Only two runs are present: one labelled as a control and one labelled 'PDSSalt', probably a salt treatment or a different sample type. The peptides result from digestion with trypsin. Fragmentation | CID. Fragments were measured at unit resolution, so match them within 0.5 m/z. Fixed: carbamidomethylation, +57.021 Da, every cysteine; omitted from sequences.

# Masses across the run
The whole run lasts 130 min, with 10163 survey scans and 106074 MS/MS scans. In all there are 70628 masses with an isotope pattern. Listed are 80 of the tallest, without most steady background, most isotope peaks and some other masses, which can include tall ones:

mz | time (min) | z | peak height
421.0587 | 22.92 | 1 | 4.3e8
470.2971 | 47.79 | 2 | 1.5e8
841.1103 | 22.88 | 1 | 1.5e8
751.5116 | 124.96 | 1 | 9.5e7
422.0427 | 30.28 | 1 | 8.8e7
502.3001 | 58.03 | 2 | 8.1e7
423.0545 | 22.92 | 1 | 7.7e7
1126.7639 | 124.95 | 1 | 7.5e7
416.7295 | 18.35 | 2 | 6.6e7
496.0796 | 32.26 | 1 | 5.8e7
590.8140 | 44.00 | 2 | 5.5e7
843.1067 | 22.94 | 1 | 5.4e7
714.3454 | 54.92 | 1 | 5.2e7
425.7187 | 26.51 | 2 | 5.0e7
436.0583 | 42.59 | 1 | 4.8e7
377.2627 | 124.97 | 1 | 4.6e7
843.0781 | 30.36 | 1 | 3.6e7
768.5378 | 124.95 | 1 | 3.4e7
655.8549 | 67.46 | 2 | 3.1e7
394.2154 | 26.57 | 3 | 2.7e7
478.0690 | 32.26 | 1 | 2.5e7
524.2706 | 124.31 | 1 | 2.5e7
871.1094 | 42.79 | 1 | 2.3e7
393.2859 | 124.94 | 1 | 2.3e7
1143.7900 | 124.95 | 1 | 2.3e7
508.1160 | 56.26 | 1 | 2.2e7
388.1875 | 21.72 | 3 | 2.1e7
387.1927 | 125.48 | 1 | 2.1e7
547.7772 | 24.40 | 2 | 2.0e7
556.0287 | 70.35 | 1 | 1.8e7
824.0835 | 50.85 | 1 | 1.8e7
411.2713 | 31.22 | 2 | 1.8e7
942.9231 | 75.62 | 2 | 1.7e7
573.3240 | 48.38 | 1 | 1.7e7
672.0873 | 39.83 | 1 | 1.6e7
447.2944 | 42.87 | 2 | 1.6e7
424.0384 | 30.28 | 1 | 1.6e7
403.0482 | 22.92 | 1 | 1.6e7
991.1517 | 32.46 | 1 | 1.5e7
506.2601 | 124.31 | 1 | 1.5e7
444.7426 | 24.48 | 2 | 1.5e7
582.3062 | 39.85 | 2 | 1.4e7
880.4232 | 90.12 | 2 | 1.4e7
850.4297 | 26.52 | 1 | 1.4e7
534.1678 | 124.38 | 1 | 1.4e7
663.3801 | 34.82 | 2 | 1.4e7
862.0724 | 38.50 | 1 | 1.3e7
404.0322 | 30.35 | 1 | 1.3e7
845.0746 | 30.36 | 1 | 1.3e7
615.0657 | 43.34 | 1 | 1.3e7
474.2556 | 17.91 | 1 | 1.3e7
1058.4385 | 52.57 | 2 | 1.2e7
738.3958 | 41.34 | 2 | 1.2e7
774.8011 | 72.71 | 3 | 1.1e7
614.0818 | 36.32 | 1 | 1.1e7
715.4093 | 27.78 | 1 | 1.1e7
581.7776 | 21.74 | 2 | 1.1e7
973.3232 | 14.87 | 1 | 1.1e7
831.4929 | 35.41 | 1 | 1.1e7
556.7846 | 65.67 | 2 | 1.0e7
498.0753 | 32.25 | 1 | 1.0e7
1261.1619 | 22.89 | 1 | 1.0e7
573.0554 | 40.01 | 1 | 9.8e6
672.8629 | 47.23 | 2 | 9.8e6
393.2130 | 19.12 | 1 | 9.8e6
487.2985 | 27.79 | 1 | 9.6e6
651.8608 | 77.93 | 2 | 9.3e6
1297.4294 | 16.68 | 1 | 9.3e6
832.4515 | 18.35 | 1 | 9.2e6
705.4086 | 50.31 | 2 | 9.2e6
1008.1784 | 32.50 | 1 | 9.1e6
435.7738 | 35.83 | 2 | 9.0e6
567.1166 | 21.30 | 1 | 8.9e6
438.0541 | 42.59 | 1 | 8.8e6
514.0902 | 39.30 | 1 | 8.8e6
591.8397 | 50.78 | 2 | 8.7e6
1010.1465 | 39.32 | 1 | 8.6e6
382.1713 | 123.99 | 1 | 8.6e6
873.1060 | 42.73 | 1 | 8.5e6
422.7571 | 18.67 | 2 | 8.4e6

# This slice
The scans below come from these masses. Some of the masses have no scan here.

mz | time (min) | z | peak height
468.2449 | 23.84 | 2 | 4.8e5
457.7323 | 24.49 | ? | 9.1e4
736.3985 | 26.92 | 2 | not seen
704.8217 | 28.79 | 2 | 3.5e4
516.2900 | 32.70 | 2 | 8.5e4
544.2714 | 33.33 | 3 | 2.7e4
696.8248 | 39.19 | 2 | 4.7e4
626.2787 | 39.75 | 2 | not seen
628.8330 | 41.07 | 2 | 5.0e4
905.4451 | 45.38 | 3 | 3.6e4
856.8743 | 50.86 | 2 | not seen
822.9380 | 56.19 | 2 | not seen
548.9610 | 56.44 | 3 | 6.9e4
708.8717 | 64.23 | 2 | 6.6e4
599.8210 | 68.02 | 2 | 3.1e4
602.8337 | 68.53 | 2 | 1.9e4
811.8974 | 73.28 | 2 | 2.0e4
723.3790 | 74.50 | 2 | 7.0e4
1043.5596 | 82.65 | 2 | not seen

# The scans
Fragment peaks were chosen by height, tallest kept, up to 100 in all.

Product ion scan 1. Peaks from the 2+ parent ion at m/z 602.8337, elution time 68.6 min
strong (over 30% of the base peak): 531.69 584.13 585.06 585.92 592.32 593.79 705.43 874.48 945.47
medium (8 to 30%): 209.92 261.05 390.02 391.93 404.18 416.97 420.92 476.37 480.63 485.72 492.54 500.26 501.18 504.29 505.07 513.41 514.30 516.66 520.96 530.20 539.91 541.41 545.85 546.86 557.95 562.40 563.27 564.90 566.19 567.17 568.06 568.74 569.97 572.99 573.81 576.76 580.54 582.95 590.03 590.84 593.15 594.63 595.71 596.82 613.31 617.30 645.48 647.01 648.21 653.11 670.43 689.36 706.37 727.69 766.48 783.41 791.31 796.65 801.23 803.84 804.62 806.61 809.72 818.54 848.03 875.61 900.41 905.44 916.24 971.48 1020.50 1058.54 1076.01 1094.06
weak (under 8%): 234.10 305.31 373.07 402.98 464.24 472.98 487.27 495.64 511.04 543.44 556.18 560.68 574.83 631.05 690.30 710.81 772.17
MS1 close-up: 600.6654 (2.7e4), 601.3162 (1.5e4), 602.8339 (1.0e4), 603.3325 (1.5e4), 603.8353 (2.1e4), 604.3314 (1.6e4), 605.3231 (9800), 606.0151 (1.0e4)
Peptide: ALDSLLGMVASK 99%
Fragment ions: y2 234.10, y3 305.31, y4 404.18, b5 500.26, b5+i 501.18, y10^2 511.04, y6 592.32, y6+i 593.15, precursor-H2O^2 593.79, b6 613.31, b7 670.43, y7 705.43, y7+i 706.37, b8-H2O 783.41, y8 818.54, b9 900.41, y9 905.44, b10 971.48, y10 1020.50, b11 1058.54

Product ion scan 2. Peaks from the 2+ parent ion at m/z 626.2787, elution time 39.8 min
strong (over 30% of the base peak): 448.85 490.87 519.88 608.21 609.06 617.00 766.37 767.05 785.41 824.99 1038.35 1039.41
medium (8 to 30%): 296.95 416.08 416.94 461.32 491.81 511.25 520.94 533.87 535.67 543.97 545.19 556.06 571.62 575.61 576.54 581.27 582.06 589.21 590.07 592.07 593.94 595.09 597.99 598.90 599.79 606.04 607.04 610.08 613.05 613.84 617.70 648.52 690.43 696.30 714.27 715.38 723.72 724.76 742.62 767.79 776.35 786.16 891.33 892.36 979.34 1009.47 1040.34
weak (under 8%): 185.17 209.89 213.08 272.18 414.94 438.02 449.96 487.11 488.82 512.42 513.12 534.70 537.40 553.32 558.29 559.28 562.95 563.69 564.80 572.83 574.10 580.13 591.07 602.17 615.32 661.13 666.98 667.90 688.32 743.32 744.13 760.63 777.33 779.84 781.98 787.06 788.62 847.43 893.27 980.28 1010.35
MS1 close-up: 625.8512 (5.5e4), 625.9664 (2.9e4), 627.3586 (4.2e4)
Peptide: VLFDDDCNPR as its M+1 isotope 99%
Fragment ions: a2 185.17, b2 213.08, y2 272.18, y8^2 519.88, b5 590.07, b5+i 591.07, precursor-H2O^2 617.00, y5 661.13, y6 776.35, y6+i 777.33, b7-H2O 847.43, y7 891.33, y7+i 892.36, b8 979.34, b8+i 980.28, y8 1038.35, y8+i 1039.41

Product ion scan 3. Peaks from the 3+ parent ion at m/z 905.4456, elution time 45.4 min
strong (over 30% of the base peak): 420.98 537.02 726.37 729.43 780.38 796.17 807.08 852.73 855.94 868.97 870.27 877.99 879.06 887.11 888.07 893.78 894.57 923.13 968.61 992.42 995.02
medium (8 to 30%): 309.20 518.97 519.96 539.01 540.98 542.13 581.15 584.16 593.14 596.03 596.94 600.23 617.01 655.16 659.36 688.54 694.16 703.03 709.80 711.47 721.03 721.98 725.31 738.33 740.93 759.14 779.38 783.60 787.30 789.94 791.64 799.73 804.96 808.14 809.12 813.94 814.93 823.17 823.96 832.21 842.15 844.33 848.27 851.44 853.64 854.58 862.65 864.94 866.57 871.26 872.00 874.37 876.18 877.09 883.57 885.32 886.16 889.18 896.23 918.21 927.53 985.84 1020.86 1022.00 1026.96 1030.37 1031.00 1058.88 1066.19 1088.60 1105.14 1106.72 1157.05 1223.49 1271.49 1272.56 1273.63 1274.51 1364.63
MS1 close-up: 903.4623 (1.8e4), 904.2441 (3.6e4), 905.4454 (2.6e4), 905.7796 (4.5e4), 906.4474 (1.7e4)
Peptide: ALAAQEAAGSGPPTQGTTINVADSSGNTK 90%
Fragment ions: b4-H2O 309.20, b6 584.16, y6 593.14, b7 655.16, b8 726.37, y8 779.38, b10 870.27, b10+i 871.26, y18^2 894.57, y19^2 923.13, b21^2 968.61, y10 992.42, y21^2 995.02, y22^2 1030.37, y23^2 1066.19, b24^2 1105.14, y14 1364.63

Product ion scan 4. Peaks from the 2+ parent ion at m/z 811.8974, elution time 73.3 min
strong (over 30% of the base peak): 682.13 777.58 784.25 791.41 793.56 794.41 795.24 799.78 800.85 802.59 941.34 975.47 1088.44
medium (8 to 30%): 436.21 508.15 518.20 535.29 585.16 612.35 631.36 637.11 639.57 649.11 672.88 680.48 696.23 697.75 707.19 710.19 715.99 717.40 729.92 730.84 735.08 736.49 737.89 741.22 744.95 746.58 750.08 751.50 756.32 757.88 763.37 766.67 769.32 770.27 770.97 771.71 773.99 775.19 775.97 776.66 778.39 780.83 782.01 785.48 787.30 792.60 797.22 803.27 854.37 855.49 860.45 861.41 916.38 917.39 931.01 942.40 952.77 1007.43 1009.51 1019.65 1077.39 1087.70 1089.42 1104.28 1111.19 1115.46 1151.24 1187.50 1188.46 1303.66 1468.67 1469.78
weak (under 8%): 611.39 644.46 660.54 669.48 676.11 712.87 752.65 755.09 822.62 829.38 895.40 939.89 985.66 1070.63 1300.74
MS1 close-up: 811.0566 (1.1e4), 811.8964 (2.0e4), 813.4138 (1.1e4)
Peptide: GPPALVFSFAQMDDK 98%
Fragment ions: b5 436.21, y4 508.15, b6 535.29, y6 707.19, b8 769.32, precursor-H2O^2 802.59, y7 854.37, b9 916.38, y8 941.34, y8+i 942.40, y9 1088.44, y9+i 1089.42, b11 1115.46, y10 1187.50, y11 1300.74, y13 1468.67, y13+i 1469.78

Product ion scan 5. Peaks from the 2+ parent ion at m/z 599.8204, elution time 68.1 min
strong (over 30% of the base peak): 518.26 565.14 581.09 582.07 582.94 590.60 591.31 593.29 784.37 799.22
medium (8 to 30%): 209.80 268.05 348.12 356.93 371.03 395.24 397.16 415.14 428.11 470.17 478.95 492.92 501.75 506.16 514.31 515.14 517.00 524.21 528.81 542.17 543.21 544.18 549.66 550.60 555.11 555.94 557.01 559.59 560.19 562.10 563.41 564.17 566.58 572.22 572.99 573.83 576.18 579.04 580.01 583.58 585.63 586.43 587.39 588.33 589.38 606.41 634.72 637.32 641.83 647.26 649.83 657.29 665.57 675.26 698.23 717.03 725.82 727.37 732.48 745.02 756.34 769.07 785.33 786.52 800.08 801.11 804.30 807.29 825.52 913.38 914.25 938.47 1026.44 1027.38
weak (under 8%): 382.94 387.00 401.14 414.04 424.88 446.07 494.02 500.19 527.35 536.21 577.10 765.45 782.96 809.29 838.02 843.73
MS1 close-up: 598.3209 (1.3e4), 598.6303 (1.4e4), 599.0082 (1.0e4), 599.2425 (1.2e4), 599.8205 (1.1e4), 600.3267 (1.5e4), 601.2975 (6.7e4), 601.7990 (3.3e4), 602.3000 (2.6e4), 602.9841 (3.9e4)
Peptide: ATLEFLETFK 99%
Fragment ions: b3-H2O 268.05, y3 395.24, b4-H2O 397.16, b4 415.14, y4 524.21, b5-H2O 544.18, precursor-H2O^2 590.60, y5 637.32, b6-H2O 657.29, b6 675.26, y6 784.37, y6+i 785.33, b7 804.30, y7 913.38, y7+i 914.25, y8 1026.44, y8+i 1027.38

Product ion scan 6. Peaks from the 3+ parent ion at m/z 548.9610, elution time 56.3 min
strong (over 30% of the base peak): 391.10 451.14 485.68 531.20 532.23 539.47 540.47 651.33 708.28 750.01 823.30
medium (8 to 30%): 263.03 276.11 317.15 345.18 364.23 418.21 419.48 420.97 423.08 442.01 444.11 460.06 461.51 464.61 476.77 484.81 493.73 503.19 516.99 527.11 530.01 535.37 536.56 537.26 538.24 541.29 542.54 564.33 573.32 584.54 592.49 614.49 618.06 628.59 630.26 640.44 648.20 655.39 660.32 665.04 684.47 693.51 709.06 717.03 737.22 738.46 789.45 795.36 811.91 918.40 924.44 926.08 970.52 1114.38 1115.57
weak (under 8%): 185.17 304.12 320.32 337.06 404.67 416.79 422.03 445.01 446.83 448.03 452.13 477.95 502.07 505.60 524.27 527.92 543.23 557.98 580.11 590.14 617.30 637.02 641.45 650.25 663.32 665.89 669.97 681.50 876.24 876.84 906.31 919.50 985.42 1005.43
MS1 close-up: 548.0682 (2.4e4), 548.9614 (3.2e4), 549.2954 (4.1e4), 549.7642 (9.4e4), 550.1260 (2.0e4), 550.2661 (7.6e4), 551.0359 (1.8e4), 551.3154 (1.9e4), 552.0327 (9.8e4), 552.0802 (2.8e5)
Peptide: IVAENLSEEEITGLK 99%
Fragment ions: a2 185.17, y3 317.15, b7^2 364.23, y4 418.21, y8^2 460.06, y9^2 503.19, b5 527.11, y5 531.20, b10^2 557.98, b11^2 614.49, b6 640.44, b6+i 641.45, y6 660.32, b12^2 665.04, y12^2 681.50, b13-H2O^2 684.47, b13^2 693.51, y13^2 717.03, b14^2 750.01, y7 789.45, y8 918.40, y8+i 919.50, b9 985.42, y9 1005.43, b10 1114.38, b10+i 1115.57

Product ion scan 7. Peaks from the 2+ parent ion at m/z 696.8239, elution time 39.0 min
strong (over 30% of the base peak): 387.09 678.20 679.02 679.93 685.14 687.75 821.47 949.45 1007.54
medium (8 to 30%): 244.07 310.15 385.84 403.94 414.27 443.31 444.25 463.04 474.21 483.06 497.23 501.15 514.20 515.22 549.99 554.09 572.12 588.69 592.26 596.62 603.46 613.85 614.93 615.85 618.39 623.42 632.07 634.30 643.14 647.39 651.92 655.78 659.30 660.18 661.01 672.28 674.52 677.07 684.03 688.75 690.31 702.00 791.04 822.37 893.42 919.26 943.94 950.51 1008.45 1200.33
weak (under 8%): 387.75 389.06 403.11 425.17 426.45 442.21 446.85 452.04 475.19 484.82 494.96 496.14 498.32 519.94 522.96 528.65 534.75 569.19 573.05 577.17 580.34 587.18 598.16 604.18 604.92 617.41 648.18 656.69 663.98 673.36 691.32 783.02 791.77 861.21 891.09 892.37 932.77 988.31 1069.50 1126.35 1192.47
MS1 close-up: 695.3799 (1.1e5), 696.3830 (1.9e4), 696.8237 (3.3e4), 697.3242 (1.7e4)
Peptide: EAGGEGAMSESVLR 99%
Fragment ions: y3 387.09, b5 444.25, y8^2 446.85, y4 474.21, b6-H2O 483.06, b6 501.15, b7 572.12, y5 603.46, y6-H2O 672.28, b8-H2O 685.14, precursor-H2O^2 687.75, y6 690.31, y6+i 691.32, y7 821.47, y7+i 822.37, y8 892.37, b10 919.26, y9 949.45, y9+i 950.51, b11-H2O 988.31, y12 1192.47

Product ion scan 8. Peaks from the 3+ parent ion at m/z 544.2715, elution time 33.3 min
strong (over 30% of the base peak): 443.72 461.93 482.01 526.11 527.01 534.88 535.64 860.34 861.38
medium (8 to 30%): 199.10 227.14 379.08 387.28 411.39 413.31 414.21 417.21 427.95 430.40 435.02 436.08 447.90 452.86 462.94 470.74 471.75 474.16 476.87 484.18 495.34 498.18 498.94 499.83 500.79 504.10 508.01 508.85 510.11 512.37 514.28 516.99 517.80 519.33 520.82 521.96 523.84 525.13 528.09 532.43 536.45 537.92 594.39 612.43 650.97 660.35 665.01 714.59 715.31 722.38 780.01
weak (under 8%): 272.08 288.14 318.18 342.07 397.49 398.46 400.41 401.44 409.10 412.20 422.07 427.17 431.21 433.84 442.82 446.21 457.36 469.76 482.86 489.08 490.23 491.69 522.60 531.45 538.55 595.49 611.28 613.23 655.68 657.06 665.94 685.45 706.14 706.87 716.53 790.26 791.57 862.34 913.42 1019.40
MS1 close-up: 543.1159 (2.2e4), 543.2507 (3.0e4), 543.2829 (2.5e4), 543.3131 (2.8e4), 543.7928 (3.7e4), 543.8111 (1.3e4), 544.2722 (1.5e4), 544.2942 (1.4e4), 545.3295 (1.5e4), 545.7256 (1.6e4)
Peptide: ADDPAHVEAIHGIER as its M+1 isotope 70%
Fragment ions: y3 417.21, y12^3 443.72, y4 474.16, y13^3 482.01, y9^2 512.37, y5 611.28, y12^2 665.01, y13^2 722.38, y14^2 780.01, b10 1019.40

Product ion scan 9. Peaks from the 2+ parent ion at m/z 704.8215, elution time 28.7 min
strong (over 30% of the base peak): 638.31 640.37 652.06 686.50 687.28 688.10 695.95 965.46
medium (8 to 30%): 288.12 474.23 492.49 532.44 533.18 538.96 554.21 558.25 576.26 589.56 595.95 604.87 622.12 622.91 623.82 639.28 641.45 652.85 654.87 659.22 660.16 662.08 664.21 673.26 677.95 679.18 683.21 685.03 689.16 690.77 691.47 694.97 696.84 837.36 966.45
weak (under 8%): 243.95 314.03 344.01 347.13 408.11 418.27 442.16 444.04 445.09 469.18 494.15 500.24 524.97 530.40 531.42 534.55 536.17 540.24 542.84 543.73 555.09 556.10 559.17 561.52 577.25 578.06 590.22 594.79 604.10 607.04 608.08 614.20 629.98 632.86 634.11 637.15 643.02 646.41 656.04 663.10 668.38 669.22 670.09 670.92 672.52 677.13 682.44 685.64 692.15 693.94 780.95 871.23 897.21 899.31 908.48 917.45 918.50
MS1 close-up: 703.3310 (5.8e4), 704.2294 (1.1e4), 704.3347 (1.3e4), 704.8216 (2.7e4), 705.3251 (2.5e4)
Relative to scan 7, this peptide measures about 16.00 Da heavier. Shared peaks include that scan's b5 and y4. Shifted by that mass: scan 7's y7 to 837.36, y8 to 908.48, y9 to 965.46.
Peptide: EAGGEGAM[Oxidation]SESVLR 99%
Fragment ions: y2 288.12, b5 444.04, y4 474.23, b7-H2O 554.21, y11^2 576.26, y12^2 604.87, y13^2 640.37, y6-NH3 673.26, precursor-H2O^2 695.95, y7 837.36, y8 908.48, y9 965.46, y9+i 966.45

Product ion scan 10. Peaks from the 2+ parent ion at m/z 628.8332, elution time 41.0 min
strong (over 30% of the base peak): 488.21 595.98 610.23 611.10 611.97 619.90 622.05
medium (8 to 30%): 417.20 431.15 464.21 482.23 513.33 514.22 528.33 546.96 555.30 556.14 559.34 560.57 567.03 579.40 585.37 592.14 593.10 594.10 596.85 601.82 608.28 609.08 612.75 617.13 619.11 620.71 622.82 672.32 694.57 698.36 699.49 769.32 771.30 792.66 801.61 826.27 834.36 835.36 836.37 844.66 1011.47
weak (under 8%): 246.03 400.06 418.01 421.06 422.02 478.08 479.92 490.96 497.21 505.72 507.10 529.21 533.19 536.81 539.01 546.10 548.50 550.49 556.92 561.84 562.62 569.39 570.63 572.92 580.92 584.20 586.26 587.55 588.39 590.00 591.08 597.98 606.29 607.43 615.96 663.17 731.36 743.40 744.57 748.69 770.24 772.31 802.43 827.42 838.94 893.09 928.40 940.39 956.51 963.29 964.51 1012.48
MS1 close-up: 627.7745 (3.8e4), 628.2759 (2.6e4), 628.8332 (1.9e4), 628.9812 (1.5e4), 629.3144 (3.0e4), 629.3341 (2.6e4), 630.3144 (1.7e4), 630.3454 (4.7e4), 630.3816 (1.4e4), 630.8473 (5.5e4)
Peptide: AAEALELAGNAAR 99%
Fragment ions: y2 246.03, y4 431.15, y5 488.21, y6 559.34, b6 585.37, precursor-H2O^2 619.90, y7 672.32, b7 698.36, b8 769.32, b8+i 770.24, b9 826.27, b9+i 827.42, b10 940.39, b11 1011.47, b11+i 1012.48

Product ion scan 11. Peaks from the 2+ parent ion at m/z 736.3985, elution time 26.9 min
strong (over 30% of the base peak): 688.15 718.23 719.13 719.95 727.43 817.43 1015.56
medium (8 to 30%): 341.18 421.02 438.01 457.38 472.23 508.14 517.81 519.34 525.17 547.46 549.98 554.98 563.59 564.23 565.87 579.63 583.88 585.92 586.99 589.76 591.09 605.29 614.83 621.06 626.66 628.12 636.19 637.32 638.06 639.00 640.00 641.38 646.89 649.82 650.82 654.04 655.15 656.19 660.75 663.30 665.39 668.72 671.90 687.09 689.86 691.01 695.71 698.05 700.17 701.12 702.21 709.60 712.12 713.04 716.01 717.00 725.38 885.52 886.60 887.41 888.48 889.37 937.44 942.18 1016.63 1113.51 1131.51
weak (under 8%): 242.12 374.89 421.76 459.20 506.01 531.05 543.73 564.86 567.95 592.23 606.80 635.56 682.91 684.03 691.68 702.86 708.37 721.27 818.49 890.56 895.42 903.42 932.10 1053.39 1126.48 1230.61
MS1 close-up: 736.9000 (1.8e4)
Peptide: LQSQPTPPPGQPPK 90%
Fragment ions: b2 242.12, y3 341.18, y5-H2O or y10^2 508.14, y6-H2O 605.29, b6 655.15, b6+i 656.19, precursor-H2O^2 727.43, y8 817.43, y8+i 818.49, y10 1015.56, y10+i 1016.63, b11-H2O 1113.51, y11-NH3 1126.48, b11 1131.51, y12 1230.61

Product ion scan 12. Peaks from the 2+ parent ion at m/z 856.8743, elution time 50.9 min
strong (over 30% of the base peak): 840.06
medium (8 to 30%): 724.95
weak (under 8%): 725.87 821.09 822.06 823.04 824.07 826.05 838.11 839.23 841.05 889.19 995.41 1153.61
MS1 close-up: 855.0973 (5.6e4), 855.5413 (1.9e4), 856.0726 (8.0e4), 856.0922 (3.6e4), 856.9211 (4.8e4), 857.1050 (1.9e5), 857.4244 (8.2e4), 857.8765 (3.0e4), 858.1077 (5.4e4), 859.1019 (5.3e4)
Peptide: SYNAGCGGGLMTYAYK 60%
Fragment ions: b9 824.07

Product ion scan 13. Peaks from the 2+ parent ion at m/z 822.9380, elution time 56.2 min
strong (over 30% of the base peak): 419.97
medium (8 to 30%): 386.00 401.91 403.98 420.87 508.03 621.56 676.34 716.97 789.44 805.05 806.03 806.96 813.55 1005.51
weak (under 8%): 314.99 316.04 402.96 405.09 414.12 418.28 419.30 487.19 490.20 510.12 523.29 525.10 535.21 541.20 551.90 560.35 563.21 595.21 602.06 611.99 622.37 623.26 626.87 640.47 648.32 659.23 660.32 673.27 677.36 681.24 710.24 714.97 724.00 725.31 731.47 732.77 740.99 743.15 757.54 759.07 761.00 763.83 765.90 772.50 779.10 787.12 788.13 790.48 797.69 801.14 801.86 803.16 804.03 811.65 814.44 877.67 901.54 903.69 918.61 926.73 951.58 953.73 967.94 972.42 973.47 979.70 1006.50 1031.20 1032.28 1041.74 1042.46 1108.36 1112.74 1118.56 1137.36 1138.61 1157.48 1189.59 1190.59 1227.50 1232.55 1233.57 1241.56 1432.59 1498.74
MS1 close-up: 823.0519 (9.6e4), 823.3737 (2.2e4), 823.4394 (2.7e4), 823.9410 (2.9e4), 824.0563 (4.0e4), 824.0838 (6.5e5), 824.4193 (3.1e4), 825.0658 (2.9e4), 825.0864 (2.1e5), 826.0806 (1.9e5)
The same neutral mass as scan 6, in a different charge state and at about the same time. Shared peaks include that scan's b6, y4, y7, y8, y9 and y13^2.
Peptide: IVAENLSEEEITGLK 99%
Fragment ions: y4 418.28, b6-NH3 623.26, b6 640.47, y13^2 716.97, y7 789.44, y7+i 790.48, y8 918.61, y9 1005.51, y9+i 1006.50, y10 1118.56, b11 1227.50, y11 1232.55, y11+i 1233.57, b14 1498.74

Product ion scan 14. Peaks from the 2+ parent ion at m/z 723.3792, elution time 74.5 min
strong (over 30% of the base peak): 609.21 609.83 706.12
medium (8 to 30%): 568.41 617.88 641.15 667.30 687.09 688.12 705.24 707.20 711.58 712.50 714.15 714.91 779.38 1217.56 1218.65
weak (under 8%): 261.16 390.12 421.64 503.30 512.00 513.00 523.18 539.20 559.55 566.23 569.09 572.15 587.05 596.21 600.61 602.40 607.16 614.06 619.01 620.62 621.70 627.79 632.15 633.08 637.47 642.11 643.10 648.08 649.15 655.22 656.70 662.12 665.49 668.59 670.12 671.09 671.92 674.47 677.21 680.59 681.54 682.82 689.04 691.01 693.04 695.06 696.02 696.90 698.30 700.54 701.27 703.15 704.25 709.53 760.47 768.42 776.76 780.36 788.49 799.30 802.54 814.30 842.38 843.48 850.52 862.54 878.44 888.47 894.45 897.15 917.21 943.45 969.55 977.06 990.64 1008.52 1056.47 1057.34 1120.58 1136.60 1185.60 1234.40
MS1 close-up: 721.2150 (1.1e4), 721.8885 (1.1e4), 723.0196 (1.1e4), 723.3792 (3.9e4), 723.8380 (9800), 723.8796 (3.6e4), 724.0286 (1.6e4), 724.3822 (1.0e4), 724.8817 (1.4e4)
Peptide: DIPIEVFELENK 99%
Fragment ions: y2 261.16, y3 390.12, y4 503.30, b5 568.41, y10^2 609.21, b6 667.30, precursor-H2O^2 714.15, y6 779.38, y6+i 780.36, b7 814.30, y7 878.44, b8 943.45, b9 1056.47, b9+i 1057.34, y9 1120.58, b10 1185.60, y10 1217.56, y10+i 1218.65

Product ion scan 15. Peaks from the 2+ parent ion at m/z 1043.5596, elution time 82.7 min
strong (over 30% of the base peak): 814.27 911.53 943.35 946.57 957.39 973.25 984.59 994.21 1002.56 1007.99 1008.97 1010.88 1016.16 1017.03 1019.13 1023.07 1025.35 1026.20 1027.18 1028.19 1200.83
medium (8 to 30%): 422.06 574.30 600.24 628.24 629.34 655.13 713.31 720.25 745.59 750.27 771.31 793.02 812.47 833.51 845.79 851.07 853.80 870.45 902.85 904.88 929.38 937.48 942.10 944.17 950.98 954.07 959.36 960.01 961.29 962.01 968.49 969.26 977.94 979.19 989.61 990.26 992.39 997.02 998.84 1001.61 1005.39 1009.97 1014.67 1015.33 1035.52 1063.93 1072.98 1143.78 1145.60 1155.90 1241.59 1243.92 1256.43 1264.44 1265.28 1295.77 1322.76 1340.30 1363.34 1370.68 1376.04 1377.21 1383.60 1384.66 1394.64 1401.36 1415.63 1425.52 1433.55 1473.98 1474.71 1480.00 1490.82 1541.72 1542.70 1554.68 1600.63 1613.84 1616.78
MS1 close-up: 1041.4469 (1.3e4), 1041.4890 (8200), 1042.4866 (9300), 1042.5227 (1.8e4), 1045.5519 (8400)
Peptide: SQDAAAGDGTTTVVVIAGALLR 45%; else SQDAAAGDGTTTVVVLAGALLR 45%
Fragment ions, assuming the first: y6 600.24, y7 713.31, y8 812.47, y9 911.53, b11-H2O 957.39, y10 1010.88, y13-H2O 1295.77, y14 1370.68, y17 1613.84

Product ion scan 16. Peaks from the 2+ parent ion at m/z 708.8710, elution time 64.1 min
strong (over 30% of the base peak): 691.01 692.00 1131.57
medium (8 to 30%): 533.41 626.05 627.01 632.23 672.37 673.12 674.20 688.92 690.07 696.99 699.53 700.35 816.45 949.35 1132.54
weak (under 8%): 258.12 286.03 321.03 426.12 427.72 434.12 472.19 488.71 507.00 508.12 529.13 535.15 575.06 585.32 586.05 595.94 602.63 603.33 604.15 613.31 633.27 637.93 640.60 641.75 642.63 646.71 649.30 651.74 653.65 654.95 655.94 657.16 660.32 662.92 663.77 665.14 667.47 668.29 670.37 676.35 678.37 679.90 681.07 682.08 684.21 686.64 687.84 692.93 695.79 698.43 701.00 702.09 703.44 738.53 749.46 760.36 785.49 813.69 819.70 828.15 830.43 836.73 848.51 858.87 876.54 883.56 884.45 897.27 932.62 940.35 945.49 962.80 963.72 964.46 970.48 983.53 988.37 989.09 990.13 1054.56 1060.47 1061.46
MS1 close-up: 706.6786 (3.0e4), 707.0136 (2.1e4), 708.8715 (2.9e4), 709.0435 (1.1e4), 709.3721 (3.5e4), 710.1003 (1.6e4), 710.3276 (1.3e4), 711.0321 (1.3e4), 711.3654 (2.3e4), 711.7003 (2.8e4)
Peptide: WVADELAVVAESK 99%
Fragment ions: a2 258.12, b2 286.03, y4 434.12, b4 472.19, y5 533.41, y6 632.23, y6+i 633.27, y7 703.44, y8 816.45, b8 884.45, y9 945.49, b9 983.53, b10 1054.56, y10 1060.47, y10+i 1061.46, y11 1131.57, y11+i 1132.54

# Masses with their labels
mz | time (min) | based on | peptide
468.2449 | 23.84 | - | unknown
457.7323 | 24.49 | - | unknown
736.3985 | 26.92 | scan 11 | LQSQPTPPPGQPPK
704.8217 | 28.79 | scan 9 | EAGGEGAM[Oxidation]SESVLR
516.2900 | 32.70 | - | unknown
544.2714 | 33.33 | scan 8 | ADDPAHVEAIHGIER as its M+1 isotope (uncertain)
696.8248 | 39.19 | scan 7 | EAGGEGAMSESVLR
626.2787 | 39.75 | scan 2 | VLFDDDCNPR as its M+1 isotope
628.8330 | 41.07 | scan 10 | AAEALELAGNAAR
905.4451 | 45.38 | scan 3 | ALAAQEAAGSGPPTQGTTINVADSSGNTK
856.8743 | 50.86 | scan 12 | SYNAGCGGGLMTYAYK (uncertain)
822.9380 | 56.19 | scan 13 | IVAENLSEEEITGLK
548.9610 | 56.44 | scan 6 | IVAENLSEEEITGLK
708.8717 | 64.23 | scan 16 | WVADELAVVAESK
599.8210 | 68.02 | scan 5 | ATLEFLETFK
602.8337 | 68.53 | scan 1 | ALDSLLGMVASK
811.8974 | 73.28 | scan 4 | GPPALVFSFAQMDDK
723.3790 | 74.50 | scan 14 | DIPIEVFELENK
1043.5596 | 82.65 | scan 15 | SQDAAAGDGTTTVVVIAGALLR (I or L uncertain)